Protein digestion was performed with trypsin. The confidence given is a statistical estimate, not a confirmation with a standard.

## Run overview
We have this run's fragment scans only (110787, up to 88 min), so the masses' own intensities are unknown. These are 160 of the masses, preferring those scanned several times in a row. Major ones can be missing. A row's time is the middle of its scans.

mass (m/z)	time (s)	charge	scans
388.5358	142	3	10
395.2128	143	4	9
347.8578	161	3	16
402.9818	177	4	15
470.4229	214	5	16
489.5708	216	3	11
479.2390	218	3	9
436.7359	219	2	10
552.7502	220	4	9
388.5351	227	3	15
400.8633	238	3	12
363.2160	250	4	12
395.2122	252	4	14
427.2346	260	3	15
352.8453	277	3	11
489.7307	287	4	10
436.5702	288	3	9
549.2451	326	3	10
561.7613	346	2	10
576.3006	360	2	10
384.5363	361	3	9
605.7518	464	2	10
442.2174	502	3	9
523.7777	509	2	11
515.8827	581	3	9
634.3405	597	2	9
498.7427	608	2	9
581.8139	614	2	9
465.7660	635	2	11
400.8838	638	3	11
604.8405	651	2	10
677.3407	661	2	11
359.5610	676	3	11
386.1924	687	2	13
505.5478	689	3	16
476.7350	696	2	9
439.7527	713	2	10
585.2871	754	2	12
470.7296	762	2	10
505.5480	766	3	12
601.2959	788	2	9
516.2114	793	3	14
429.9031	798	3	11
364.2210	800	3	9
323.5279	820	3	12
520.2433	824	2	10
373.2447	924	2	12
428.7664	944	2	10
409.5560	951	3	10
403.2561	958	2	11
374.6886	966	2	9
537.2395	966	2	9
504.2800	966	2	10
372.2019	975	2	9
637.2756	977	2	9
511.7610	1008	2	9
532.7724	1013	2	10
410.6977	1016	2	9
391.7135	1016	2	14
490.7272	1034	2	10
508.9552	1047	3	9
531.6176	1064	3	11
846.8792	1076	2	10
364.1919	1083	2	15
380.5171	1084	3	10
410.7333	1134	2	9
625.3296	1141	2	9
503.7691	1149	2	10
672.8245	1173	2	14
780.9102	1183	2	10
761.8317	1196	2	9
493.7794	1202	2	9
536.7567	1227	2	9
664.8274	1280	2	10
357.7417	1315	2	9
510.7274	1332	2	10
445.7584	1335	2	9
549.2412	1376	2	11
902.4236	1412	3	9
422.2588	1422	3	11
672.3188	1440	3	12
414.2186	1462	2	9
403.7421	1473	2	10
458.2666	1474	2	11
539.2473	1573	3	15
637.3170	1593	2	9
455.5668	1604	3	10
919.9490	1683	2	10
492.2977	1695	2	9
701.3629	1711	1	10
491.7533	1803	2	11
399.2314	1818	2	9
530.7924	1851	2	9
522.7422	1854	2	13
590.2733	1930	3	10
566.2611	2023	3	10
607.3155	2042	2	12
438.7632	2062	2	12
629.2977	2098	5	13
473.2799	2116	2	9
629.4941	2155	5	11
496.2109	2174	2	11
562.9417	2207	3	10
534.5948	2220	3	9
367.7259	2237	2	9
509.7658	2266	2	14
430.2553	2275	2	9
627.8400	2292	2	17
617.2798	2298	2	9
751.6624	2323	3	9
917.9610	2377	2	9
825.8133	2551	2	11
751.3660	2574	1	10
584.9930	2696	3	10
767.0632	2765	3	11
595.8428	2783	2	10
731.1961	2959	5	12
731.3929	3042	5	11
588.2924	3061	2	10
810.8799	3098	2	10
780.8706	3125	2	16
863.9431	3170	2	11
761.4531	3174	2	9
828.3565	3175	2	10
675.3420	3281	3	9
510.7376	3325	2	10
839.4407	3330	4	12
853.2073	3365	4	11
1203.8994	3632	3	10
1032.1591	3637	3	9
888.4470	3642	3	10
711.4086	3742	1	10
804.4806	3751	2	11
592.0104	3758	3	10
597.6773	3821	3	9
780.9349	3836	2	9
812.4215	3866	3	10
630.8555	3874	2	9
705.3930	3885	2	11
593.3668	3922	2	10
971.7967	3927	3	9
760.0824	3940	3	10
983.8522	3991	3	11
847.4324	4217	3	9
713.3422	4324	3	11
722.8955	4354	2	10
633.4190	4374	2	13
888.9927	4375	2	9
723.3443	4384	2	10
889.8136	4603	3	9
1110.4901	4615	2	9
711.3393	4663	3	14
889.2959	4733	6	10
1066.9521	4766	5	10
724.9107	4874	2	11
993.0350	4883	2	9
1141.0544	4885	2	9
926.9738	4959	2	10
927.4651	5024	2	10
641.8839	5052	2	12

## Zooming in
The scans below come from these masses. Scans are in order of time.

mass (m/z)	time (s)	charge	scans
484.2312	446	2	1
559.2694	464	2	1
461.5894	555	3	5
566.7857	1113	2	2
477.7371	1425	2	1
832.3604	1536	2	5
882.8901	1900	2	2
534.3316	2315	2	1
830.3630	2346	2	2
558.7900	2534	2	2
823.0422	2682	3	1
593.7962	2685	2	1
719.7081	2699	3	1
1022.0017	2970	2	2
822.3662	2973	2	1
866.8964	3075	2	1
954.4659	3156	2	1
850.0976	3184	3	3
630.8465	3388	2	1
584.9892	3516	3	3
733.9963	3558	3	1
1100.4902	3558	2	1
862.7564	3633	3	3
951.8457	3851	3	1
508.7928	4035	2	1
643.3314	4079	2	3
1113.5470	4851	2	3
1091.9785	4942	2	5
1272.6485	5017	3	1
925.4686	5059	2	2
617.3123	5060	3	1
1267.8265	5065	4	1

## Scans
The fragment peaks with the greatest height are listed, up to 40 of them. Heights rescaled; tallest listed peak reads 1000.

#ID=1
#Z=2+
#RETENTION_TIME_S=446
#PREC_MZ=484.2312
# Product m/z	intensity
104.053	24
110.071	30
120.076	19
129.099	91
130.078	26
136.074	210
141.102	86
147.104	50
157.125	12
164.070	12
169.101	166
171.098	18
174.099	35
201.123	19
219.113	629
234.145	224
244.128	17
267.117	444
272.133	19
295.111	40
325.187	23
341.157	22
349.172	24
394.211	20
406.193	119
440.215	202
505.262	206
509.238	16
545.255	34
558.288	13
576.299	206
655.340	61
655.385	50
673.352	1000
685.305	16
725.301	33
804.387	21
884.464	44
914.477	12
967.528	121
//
Leading candidate: YMPAVGDSK 99%
Annotated peaks: 104.053 is immonium M; 136.074 is immonium Y; 234.145 is y2; 244.128 is y5-H2O²⁺; 267.117 is a2; 295.111 is b2; 325.187 is int(PAVG); 349.172 is y3; 406.193 is y4; 440.215 is int(PAVGD); 505.262 is y5; 558.288 is y6-H2O; 576.299 is y6; 655.340 is y7-H2O; 673.352 is y7; 804.387 is y8

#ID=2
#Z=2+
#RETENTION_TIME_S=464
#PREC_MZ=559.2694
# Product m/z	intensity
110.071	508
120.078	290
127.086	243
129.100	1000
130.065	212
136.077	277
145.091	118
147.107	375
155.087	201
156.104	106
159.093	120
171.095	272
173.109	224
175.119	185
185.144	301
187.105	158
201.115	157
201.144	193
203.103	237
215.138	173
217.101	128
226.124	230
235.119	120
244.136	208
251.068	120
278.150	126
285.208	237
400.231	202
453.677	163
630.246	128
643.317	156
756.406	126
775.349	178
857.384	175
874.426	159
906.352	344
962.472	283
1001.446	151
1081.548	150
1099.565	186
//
Leading candidate: ETMLQDPQR 90%
Annotated peaks: 175.119 is y1; 203.103 is a2; 400.231 is y3; 643.317 is y5; 756.406 is y6

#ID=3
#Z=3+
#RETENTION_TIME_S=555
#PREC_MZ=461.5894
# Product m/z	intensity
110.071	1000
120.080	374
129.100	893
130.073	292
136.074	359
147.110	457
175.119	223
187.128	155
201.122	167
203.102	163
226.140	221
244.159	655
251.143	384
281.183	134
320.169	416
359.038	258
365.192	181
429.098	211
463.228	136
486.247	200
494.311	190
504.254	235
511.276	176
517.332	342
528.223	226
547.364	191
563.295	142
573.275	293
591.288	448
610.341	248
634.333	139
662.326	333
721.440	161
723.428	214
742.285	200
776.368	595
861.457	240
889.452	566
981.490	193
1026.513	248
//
Leading candidate: RYPSSANLHLPK 99%
Annotated peaks: 110.071 is immonium H; 136.074 is immonium Y; 147.110 is y1; 320.169 is b2; 365.192 is int(NLH); 486.247 is b4-H2O; 494.311 is y4; 504.254 is b4; 563.295 is a5; 573.275 is b5-H2O; 591.288 is b5; 634.333 is a6; 662.326 is b6; 721.440 is y6; 776.368 is b7; 861.457 is a8; 889.452 is b8; 1026.513 is b9

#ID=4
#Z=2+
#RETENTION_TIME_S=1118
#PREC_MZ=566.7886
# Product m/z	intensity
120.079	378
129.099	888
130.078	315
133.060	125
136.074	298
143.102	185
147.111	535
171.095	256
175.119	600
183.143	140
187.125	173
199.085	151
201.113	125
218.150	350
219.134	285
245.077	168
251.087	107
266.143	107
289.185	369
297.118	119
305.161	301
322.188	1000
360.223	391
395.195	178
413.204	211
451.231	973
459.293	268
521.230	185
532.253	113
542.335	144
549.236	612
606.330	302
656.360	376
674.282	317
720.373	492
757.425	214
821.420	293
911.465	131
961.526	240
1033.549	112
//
Leading candidate: [-17.0265]-QSLTNM[+15.9949]VAAAK 99%
Annotated peaks: 147.111 is y1; 218.150 is y2; 289.185 is y3; 360.223 is y4; 395.195 is b4-H2O; 413.204 is b4; 459.293 is y5; 606.330 is y6; 674.282 is b6; 720.373 is y7; 757.425 is y8-CH4SO; 821.420 is y8

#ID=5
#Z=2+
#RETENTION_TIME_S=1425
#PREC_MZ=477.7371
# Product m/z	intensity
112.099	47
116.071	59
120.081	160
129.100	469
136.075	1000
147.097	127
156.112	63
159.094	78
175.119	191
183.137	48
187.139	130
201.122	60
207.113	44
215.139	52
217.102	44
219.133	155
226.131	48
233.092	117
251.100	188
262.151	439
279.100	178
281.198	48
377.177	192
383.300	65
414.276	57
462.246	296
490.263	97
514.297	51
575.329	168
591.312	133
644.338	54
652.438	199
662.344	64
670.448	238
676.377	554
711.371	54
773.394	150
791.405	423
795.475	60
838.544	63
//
Leading candidate: YDTITWR 99%
Annotated peaks: 136.075 is immonium Y; 159.094 is immonium W; 175.119 is y1; 215.139 is int(TI); 251.100 is a2; 279.100 is b2; 462.246 is y3; 575.329 is y4; 676.377 is y5; 773.394 is y6-H2O; 791.405 is y6

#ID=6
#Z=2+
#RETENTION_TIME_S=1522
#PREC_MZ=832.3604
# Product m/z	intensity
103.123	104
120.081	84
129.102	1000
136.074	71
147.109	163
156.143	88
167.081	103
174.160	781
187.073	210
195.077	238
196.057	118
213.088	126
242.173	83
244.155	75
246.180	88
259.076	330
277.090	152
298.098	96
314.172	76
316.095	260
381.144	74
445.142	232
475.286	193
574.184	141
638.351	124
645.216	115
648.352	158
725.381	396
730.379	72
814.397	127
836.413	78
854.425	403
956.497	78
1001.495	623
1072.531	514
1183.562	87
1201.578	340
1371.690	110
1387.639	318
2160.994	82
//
Leading candidate: EM[+15.9949]GEEAFESYTQVK 99%
Annotated peaks: 120.081 is immonium F; 129.102 is y1-H2O; 136.074 is immonium Y; 187.073 is int(GE); 213.088 is b2-CH4SO; 246.180 is y2; 259.076 is b2-H2O; 316.095 is b3-H2O; 445.142 is b4-H2O; 475.286 is y4; 574.184 is b5-H2O; 638.351 is y5; 645.216 is b6-H2O; 725.381 is y6; 836.413 is y7-H2O; 854.425 is y7; 1001.495 is y8; 1072.531 is y9; 1183.562 is y10-H2O; 1201.578 is y10; 1387.639 is y12

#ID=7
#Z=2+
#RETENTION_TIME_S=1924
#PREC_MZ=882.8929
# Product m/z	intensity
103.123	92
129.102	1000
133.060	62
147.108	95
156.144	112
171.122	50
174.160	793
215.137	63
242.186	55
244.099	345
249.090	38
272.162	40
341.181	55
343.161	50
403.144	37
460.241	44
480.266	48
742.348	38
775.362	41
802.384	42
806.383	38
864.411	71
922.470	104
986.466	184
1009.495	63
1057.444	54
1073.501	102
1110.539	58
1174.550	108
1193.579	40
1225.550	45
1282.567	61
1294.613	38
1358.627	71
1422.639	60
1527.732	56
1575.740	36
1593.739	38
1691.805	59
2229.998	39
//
Leading candidate: DQVTM[+15.9949]TSPFM[+15.9949]DAYVK 90%
Annotated peaks: 129.102 is y1-H2O; 343.161 is b3; 742.348 is y6; 922.470 is y8-CH4SO; 986.466 is y8; 1073.501 is y9; 1174.550 is y10; 1358.627 is y12-CH4SO; 1422.639 is y12

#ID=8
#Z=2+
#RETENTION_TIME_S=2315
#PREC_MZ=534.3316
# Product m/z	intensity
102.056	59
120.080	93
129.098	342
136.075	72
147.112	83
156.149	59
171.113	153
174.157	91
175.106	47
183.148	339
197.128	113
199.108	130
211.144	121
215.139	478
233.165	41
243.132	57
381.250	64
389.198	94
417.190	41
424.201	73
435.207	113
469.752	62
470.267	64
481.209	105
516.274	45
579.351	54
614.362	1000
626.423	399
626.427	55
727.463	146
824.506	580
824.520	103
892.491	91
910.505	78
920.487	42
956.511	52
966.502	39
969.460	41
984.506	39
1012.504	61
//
Leading candidate: ELPTPALVVK with an M+1 precursor 75%; else something unlisted 25%
Annotated peaks: 102.056 is a1; 147.112 is y1; 215.139 is a2; 243.132 is b2; 381.250 is int(PALV); 579.351 is int(PTPALV); 626.423 is y6; 727.463 is y7; 824.520 is y8

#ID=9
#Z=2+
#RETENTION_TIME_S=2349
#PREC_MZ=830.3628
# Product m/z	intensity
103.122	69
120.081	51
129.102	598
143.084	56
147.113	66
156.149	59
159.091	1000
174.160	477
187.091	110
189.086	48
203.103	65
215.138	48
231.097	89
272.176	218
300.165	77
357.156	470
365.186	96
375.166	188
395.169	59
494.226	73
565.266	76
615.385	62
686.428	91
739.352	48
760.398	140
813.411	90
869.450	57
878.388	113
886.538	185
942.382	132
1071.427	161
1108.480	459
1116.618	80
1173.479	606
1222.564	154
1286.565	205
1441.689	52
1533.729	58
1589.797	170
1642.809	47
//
Leading candidate: STWITEDDFAEM[+15.9949]AK 99%
Annotated peaks: 120.081 is immonium F; 129.102 is y1-H2O; 147.113 is y1; 159.091 is immonium W; 189.086 is b2; 357.156 is b3-H2O; 365.186 is y3; 375.166 is b3; 494.226 is y4; 565.266 is y5; 878.388 is y8-CH4SO; 942.382 is y8; 1071.427 is y9; 1108.480 is y10-CH4SO

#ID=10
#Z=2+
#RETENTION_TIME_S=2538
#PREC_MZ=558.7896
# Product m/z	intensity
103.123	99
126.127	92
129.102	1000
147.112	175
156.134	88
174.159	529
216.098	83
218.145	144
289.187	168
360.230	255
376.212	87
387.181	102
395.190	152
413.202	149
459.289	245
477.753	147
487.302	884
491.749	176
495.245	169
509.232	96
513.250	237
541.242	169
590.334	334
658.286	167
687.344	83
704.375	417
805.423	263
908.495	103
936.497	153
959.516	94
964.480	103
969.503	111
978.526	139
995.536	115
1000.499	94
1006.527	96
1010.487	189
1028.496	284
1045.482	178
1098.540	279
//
Compared with scan 4, the neutral mass is about 16.00 Da lighter. Shared peaks include scan 4's b4, y1, y3 and y5. Shifted by that mass: scan 4's b6 to 658.286, y6 to 590.334, y7 to 704.375, y8 to 805.423.
Leading candidate: [-17.0265]-QSLTNMVAAAK 99%
Annotated peaks: 129.102 is y1-H2O; 147.112 is y1; 289.187 is y3; 395.190 is b4-H2O; 413.202 is b4; 459.289 is y5; 509.232 is b5-H2O; 590.334 is y6; 658.286 is b6; 687.344 is y7-NH3; 704.375 is y7; 805.423 is y8

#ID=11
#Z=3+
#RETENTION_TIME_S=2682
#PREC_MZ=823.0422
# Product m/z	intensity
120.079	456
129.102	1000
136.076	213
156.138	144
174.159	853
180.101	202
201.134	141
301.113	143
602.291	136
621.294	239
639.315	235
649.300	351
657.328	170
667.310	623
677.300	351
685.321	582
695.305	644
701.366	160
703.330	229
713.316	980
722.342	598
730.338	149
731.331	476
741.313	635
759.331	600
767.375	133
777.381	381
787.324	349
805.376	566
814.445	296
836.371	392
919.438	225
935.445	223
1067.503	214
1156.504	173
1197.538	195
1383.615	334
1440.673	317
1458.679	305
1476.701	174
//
Leading candidate: KFYQAEMEELDFVNTTEESR with an M+1 precursor 90%
Annotated peaks: 120.079 is immonium F; 136.076 is immonium Y; 621.294 is y5; 722.342 is y6; 767.375 is b6; 836.371 is y7; 935.445 is y8; 1156.504 is b9; 1197.538 is y10

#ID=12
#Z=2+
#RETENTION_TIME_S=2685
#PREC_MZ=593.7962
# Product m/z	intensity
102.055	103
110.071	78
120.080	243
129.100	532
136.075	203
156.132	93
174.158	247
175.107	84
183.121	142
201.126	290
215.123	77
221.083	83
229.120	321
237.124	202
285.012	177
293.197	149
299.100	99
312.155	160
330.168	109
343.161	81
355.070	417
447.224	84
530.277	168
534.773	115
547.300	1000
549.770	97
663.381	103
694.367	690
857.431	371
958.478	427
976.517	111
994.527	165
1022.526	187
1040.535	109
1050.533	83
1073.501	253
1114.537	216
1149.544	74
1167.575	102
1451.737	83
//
Leading candidate: LDTYFPQFR 99%
Annotated peaks: 120.080 is immonium F; 136.075 is immonium Y; 201.126 is a2; 229.120 is b2; 312.155 is b3-H2O; 330.168 is b3; 530.277 is y4-NH3; 547.300 is y4; 694.367 is y5; 857.431 is y6; 958.478 is y7; 1073.501 is y8

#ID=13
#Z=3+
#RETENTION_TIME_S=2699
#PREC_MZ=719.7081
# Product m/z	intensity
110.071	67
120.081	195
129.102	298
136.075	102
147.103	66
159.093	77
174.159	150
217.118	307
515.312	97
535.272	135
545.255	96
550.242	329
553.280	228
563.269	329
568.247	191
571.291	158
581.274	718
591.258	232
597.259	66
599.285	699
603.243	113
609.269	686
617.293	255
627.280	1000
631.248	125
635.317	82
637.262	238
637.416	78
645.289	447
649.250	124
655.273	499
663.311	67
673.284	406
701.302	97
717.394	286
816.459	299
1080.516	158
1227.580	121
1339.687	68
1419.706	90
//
Leading candidate: VGNTQHLGSGEFIVSDLNLR with an M+1 precursor 60%; else something unlisted 40%
Annotated peaks: 110.071 is immonium H; 120.081 is immonium F; 129.102 is a2; 717.394 is y6; 816.459 is y7; 1080.516 is b11; 1227.580 is b12

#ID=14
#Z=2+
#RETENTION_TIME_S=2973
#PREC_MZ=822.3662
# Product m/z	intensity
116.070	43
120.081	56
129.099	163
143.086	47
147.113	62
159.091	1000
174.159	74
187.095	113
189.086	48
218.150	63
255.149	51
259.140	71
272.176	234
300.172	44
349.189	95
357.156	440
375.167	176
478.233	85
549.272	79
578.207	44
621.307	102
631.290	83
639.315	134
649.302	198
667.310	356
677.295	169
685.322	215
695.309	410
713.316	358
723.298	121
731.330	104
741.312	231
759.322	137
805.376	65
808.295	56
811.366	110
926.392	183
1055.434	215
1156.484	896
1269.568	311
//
Relative to scan 9, the neutral mass is about 15.99 Da lighter. The peaks in common include that scan's b2, b3 and y1. Moved by the same mass: scan 9's y3 to 349.189, y4 to 478.233, y5 to 549.272, y8 to 926.392, y9 to 1055.434.
Leading candidate: STWITEDDFAEMAK 99%
Annotated peaks: 120.081 is immonium F; 147.113 is y1; 159.091 is immonium W; 189.086 is b2; 218.150 is y2; 272.176 is int(WI-CO); 300.172 is int(WI); 349.189 is y3; 357.156 is b3-H2O; 375.167 is b3; 478.233 is y4; 549.272 is y5; 811.366 is y7; 926.392 is y8; 1055.434 is y9; 1156.484 is y10; 1269.568 is y11

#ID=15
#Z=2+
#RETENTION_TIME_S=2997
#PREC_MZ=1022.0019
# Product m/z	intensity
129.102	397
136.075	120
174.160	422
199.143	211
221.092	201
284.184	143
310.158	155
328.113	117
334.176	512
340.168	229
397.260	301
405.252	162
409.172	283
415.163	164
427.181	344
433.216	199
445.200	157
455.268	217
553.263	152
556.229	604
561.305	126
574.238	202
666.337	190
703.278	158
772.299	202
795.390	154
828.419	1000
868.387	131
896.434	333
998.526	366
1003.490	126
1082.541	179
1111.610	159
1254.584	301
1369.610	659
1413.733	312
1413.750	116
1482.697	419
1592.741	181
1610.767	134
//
Leading candidate: YGLVQIDGDSVTELQDYK 99%
Annotated peaks: 129.102 is y1-H2O; 136.075 is immonium Y; 221.092 is b2; 334.176 is b3; 553.263 is y4; 561.305 is b5; 795.390 is y6; 828.419 is b8-H2O; 896.434 is y7; 1082.541 is y9; 1254.584 is y11; 1369.610 is y12; 1482.697 is y13; 1592.741 is y14-H2O; 1610.767 is y14

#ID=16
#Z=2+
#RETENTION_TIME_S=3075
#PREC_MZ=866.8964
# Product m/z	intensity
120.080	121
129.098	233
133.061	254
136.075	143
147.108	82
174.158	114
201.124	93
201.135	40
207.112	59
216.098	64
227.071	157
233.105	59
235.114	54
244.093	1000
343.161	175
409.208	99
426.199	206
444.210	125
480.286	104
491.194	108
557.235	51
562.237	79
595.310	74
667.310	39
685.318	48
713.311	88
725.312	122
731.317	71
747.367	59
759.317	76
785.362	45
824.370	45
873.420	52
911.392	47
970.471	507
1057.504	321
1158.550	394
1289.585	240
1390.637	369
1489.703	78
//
Leading candidate: DQVTMTSPFMDAYVK 99%
Annotated peaks: 120.080 is immonium F; 136.075 is immonium Y; 201.124 is int(VT); 216.098 is a2; 244.093 is b2; 343.161 is b3; 426.199 is b4-H2O; 444.210 is b4; 480.286 is y4; 491.194 is int(PFMD); 557.235 is b5-H2O; 562.237 is int(PFMDA); 595.310 is y5; 873.420 is y7; 970.471 is y8; 1057.504 is y9; 1158.550 is y10; 1289.585 is y11; 1390.637 is y12; 1489.703 is y13

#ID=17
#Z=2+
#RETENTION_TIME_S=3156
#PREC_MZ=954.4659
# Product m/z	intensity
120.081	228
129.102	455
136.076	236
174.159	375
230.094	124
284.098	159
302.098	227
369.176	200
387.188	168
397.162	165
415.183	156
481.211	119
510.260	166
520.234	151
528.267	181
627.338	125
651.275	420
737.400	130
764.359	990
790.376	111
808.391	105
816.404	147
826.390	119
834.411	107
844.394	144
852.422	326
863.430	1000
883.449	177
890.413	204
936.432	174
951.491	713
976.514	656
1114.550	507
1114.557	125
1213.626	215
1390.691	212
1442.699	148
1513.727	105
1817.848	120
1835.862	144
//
Leading candidate: HQLSSLADVYVNDAFGTA 85%; else something unlisted 15%
Annotated peaks: 120.081 is immonium F; 136.076 is immonium Y; 387.188 is int(SLAD); 737.400 is b7; 834.411 is b8-H2O; 852.422 is b8; 951.491 is b9; 1114.550 is b10; 1213.626 is b11; 1442.699 is b13; 1513.727 is b14

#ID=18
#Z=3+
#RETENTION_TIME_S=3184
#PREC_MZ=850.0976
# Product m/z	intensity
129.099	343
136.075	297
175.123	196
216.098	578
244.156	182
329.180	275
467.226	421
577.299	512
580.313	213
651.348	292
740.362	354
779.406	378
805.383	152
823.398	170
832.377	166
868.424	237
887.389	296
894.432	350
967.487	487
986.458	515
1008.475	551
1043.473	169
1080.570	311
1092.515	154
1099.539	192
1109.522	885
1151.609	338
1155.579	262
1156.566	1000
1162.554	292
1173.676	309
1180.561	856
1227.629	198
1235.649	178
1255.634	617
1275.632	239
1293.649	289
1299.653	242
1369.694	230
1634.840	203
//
Leading candidate: YIN[+0.9840]GHSDVVLGVLATNDQAIYER 85%; else something unlisted 15%
Annotated peaks: 136.075 is immonium Y; 216.098 is int(TN); 467.226 is y3; 580.313 is y4; 651.348 is y5; 779.406 is y6; 887.389 is b8; 894.432 is y7; 986.458 is b9; 1008.475 is y8; 1099.539 is b10; 1109.522 is y9; 1156.566 is b11; 1162.554 is y10-H2O; 1180.561 is y10; 1255.634 is b12; 1275.632 is y11-H2O; 1293.649 is y11

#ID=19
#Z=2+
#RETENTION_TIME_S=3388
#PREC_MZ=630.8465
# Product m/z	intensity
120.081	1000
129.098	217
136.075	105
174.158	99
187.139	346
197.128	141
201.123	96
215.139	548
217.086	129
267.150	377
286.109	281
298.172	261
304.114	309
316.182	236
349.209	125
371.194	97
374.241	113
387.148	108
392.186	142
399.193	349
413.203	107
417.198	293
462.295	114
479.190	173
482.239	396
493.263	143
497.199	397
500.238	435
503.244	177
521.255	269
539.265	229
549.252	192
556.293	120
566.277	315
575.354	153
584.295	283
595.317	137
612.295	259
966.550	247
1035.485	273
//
Leading candidate: FFDYIIITTK 90%
Annotated peaks: 120.081 is immonium F; 136.075 is immonium Y; 267.150 is a2; 349.209 is y3; 462.295 is y4; 966.550 is y8

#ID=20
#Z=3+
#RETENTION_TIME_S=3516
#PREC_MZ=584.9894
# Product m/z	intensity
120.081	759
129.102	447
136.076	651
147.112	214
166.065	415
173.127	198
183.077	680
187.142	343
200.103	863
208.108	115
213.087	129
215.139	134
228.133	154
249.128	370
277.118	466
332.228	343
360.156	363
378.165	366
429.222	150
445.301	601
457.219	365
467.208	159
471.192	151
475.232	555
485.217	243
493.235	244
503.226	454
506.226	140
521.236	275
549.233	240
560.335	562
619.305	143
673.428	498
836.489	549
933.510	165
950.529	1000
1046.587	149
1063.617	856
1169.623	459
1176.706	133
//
Leading candidate: AQFETILNYIDIGKK 99%
Annotated peaks: 120.081 is immonium F; 129.102 is y1-H2O; 136.076 is immonium Y; 147.112 is y1; 183.077 is b2-NH3; 200.103 is b2; 215.139 is int(TI); 228.133 is int(LN); 277.118 is int(FE); 332.228 is y3; 360.156 is int(FET-H2O); 378.165 is int(FET); 506.226 is int(QFET); 560.335 is y5; 673.428 is y6; 836.489 is y7; 933.510 is y8-NH3; 950.529 is y8; 1046.587 is y9-NH3; 1063.617 is y9; 1176.706 is y10

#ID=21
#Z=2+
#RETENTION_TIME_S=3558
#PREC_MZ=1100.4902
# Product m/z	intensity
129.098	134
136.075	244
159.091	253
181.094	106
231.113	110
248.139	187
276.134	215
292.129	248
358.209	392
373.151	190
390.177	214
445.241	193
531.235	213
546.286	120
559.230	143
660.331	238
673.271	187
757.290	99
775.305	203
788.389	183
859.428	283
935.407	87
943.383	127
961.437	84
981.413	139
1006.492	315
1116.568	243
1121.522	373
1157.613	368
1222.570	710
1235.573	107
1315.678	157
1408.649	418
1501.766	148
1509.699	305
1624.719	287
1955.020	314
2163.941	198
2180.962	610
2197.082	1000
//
Leading candidate: QFNWDTWTDFAQNTSPNK 99%
Annotated peaks: 159.091 is immonium W; 248.139 is a2; 276.134 is b2; 358.209 is y3; 373.151 is b3-NH3; 390.177 is b3; 445.241 is y4; 546.286 is y5; 559.230 is b4-NH3; 660.331 is y6; 673.271 is b5-H2O; 775.305 is b6-NH3; 788.389 is y7; 859.428 is y8; 1006.492 is y9; 1121.522 is y10; 1222.570 is y11; 1408.649 is y12; 1509.699 is y13; 1624.719 is y14

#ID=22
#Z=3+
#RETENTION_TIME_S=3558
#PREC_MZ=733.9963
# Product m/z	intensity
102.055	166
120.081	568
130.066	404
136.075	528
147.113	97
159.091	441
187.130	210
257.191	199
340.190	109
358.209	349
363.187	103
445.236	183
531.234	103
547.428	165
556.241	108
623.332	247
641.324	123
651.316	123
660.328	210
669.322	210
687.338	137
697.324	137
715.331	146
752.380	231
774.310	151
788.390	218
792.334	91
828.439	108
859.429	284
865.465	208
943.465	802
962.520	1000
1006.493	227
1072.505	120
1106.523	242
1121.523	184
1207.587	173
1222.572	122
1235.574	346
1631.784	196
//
The same neutral mass as scan 21, in a different charge state and at about the same time. The peaks in common include that scan's y3, y4, y6, y7, y8, y9, y10 and y11.
Leading candidate: QFNWDTWTDFAQNTSPNK 99%
Annotated peaks: 120.081 is immonium F; 147.113 is y1; 159.091 is immonium W; 358.209 is y3; 445.236 is y4; 660.328 is y6; 788.390 is y7; 792.334 is b6; 859.429 is y8; 1006.493 is y9; 1121.523 is y10; 1222.572 is y11

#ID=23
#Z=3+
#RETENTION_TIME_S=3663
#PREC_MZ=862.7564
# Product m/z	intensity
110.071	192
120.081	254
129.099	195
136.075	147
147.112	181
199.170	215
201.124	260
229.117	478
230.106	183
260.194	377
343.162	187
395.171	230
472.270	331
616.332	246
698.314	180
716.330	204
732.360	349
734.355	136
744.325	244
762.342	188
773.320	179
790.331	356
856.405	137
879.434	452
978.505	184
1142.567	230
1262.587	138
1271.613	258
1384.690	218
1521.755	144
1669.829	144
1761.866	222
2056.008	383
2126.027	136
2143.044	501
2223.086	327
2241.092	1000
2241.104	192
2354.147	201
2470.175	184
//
Leading candidate: no reliable match

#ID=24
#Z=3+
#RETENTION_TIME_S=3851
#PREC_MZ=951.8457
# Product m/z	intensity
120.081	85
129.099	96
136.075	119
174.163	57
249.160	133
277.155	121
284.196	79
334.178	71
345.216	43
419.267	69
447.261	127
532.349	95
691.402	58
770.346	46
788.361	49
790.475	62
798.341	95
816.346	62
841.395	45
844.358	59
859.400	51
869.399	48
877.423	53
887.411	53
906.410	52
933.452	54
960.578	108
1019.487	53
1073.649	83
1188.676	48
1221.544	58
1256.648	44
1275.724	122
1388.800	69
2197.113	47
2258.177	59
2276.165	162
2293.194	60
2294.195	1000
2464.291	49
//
Leading candidate: LYLGLPGSATGAGSGYISDLGLVESTVKK 90%
Annotated peaks: 136.075 is immonium Y; 249.160 is a2; 277.155 is b2; 284.196 is int(LGL); 334.178 is int(YLG); 419.267 is a4; 447.261 is b4; 691.402 is y6; 790.475 is y7; 960.578 is y9; 1073.649 is y10; 1188.676 is y11; 1275.724 is y12; 1388.800 is y13; 2197.113 is y23; 2276.165 is y24-H2O; 2294.195 is y24; 2464.291 is y26

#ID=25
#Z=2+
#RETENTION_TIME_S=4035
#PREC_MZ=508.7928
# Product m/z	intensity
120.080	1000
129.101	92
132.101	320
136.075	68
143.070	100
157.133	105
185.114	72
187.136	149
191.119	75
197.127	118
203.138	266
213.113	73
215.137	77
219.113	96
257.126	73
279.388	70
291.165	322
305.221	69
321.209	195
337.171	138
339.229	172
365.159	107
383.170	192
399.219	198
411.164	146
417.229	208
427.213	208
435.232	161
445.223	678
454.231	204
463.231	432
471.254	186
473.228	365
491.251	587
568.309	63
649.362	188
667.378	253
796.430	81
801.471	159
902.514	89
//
Leading candidate: QQLTPVFAL 99%
Annotated peaks: 120.080 is immonium F; 132.101 is y1; 203.138 is y2; 257.126 is b2; 454.231 is b4-NH3; 471.254 is b4; 568.309 is b5; 649.362 is b6-H2O; 667.378 is b6; 796.430 is b7-H2O

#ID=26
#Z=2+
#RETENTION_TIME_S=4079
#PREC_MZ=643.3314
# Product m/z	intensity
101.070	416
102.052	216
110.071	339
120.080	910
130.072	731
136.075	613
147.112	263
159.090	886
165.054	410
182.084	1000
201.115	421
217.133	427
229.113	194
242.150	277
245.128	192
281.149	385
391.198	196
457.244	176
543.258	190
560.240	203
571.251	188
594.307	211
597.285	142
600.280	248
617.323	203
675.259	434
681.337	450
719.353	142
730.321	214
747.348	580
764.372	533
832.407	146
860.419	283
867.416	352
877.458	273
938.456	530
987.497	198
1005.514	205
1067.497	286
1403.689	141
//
Leading candidate: LGNGQFFIQVY 90%
Annotated peaks: 101.070 is immonium Q; 120.080 is immonium F; 136.075 is immonium Y; 182.084 is y1; 281.149 is y2; 391.198 is y3-H2O; 600.280 is b6-NH3; 747.348 is b7-NH3; 764.372 is b7; 877.458 is b8; 987.497 is b9-H2O; 1005.514 is b9

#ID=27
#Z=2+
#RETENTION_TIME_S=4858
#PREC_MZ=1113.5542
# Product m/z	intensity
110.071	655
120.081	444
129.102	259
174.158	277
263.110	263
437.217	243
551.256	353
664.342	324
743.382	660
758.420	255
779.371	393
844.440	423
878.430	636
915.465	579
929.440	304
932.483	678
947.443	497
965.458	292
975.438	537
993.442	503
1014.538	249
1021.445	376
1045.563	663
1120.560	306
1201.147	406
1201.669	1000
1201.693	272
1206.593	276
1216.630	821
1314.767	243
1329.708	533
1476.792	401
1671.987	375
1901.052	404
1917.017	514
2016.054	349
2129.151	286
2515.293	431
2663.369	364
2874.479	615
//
Leading candidate: NTNGSQFFITTVATPWLDGR with an M+1 precursor 60%; else DTNGSQFFITTVATPWLDGR 25%; else something unlisted 15%
The evidence is split between these peptides.
Annotated peaks (first sequence): 120.081 is immonium F; 743.382 is y6; 844.440 is y7; 915.465 is y8; 1014.538 is y9; 1216.630 is y11; 1329.708 is y12; 1476.792 is y13

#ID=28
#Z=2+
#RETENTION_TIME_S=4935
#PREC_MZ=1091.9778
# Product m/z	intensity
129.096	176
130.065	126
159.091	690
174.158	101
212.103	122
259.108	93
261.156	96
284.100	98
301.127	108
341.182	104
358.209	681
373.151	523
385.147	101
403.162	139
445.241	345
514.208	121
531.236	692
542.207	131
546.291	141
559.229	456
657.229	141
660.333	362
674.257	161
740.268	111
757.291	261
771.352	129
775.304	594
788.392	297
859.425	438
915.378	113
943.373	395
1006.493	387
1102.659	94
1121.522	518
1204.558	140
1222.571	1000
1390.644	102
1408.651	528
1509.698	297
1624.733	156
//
Against scan 21, the neutral mass is about 17.02 Da lighter. The peaks in common include that scan's y7, y8, y9, y10, y11, y12, y13 and y14. Moved by the same mass: scan 21's b2 to 259.108, b3 to 373.151.
Leading candidate: [-17.0265]-QFNWDTWTDFAQNTSPNK 99%
Annotated peaks: 159.091 is immonium W; 212.103 is int(PN); 259.108 is b2; 261.156 is y2; 301.127 is int(NW); 341.182 is y3-NH3; 358.209 is y3; 373.151 is b3; 403.162 is int(WDT); 445.241 is y4; 531.236 is a4; 542.207 is b4-NH3; 546.291 is y5; 559.229 is b4; 657.229 is b5-NH3; 660.333 is y6; 674.257 is b5; 757.291 is b6-H2O; 775.304 is b6; 788.392 is y7; 859.425 is y8; 943.373 is b7-H2O; 1006.493 is y9; 1121.522 is y10; 1204.558 is y11-H2O; 1222.571 is y11; 1390.644 is y12-H2O; 1408.651 is y12; 1509.698 is y13; 1624.733 is y14

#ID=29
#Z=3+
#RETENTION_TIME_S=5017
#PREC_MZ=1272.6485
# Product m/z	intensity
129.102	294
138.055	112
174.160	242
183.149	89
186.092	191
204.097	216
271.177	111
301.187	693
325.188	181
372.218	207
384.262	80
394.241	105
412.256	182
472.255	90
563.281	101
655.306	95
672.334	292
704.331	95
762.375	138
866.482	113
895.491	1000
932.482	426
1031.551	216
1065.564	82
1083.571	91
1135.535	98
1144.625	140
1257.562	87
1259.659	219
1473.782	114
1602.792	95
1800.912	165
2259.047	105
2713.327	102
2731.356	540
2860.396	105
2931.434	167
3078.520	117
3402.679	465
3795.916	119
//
Leading candidate: QGLLPLNFAEPEAYDKINPDDTIDIVGLNEFAPGK with an M+2 precursor 90%
Annotated peaks: 129.102 is y1-H2O; 271.177 is a3; 301.187 is y3; 325.188 is int(PLN); 372.218 is y4; 384.262 is a4; 394.241 is b4-H2O; 412.256 is b4; 472.255 is int(PLNF); 672.334 is int(PLNFAE); 762.375 is y7; 866.482 is b8-NH3; 932.482 is y9; 1031.551 is y10; 1065.564 is b10-H2O; 1083.571 is b10; 1144.625 is y11; 1259.659 is y12; 1473.782 is y14; 1800.912 is y17; 2713.327 is y25-H2O; 2731.356 is y25; 2860.396 is y26; 2931.434 is y27; 3078.520 is y28; 3402.679 is y31

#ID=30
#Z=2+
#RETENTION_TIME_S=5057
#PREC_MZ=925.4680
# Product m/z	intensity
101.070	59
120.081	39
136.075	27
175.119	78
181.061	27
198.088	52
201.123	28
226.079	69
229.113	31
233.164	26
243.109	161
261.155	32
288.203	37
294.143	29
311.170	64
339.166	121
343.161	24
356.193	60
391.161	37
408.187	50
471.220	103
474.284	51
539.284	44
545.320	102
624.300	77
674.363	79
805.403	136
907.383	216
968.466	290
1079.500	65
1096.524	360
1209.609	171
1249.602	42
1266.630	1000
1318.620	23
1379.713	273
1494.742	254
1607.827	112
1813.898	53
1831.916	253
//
Leading candidate: QNLDIGLQYMEAWLR 99%
Annotated peaks: 101.070 is a1; 136.075 is immonium Y; 175.119 is y1; 226.079 is b2-NH3; 243.109 is b2; 288.203 is y2; 339.166 is b3-NH3; 343.161 is int(NLD); 356.193 is b3; 471.220 is b4; 474.284 is y3; 545.320 is y4; 624.300 is b6-NH3; 674.363 is y5; 805.403 is y6; 968.466 is y7; 1079.500 is y8-NH3; 1096.524 is y8; 1209.609 is y9; 1249.602 is y10-NH3; 1266.630 is y10; 1379.713 is y11; 1494.742 is y12; 1607.827 is y13

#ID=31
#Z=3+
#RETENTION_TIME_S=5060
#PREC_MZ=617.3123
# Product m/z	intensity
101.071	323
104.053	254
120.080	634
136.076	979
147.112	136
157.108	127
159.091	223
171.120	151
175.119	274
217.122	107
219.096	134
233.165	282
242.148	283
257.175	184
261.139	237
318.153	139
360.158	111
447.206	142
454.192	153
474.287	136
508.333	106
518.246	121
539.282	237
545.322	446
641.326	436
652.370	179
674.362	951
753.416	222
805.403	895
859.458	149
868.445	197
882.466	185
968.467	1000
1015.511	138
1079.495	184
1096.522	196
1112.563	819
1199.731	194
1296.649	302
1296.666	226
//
Same neutral mass as scan 30, at another charge and at about the same time. The peaks in common include scan 30's y1, y3, y4, y5, y6, y7 and y8.
Leading candidate: QNLDIGLQYMEAWLR 99%
Annotated peaks: 101.071 is a1; 104.053 is immonium M; 136.076 is immonium Y; 157.108 is y1-H2O; 159.091 is immonium W; 175.119 is y1; 242.148 is int(LQ); 454.192 is b4-NH3; 474.287 is y3; 545.322 is y4; 641.326 is b6; 674.362 is y5; 805.403 is y6; 882.466 is b8; 968.467 is y7; 1079.495 is y8-NH3; 1096.522 is y8

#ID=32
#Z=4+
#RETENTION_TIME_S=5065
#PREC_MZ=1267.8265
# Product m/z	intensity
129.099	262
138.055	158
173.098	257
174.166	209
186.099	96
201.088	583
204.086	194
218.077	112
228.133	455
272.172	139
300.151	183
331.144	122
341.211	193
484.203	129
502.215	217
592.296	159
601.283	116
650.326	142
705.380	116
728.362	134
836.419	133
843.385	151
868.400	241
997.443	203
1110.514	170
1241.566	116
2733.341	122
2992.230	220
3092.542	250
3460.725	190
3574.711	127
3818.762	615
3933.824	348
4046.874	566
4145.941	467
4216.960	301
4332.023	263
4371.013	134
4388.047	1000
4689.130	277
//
Leading candidate: not identified

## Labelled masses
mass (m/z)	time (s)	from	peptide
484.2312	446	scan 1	YMPAVGDSK
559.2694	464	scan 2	ETMLQDPQR
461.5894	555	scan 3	RYPSSANLHLPK
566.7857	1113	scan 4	[-17.0265]-QSLTNM[+15.9949]VAAAK
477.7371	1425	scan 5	YDTITWR
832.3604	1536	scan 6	EM[+15.9949]GEEAFESYTQVK
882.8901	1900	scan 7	DQVTM[+15.9949]TSPFM[+15.9949]DAYVK
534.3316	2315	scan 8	ELPTPALVVK with an M+1 precursor (uncertain)
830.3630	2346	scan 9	STWITEDDFAEM[+15.9949]AK
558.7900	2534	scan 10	[-17.0265]-QSLTNMVAAAK
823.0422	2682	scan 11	KFYQAEMEELDFVNTTEESR with an M+1 precursor
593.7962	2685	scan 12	LDTYFPQFR
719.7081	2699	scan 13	VGNTQHLGSGEFIVSDLNLR with an M+1 precursor (uncertain)
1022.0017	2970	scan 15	YGLVQIDGDSVTELQDYK
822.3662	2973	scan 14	STWITEDDFAEMAK
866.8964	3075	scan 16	DQVTMTSPFMDAYVK
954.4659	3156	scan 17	HQLSSLADVYVNDAFGTA
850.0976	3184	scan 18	YIN[+0.9840]GHSDVVLGVLATNDQAIYER
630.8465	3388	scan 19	FFDYIIITTK
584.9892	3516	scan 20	AQFETILNYIDIGKK
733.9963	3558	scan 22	QFNWDTWTDFAQNTSPNK
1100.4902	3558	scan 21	QFNWDTWTDFAQNTSPNK
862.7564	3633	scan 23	unknown
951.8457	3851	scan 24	LYLGLPGSATGAGSGYISDLGLVESTVKK
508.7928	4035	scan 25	QQLTPVFAL
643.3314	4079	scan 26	LGNGQFFIQVY
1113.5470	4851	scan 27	NTNGSQFFITTVATPWLDGR with an M+1 precursor (uncertain)
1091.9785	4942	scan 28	[-17.0265]-QFNWDTWTDFAQNTSPNK
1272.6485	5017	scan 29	QGLLPLNFAEPEAYDKINPDDTIDIVGLNEFAPGK with an M+2 precursor
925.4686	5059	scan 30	QNLDIGLQYMEAWLR
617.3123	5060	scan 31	QNLDIGLQYMEAWLR
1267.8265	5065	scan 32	unknown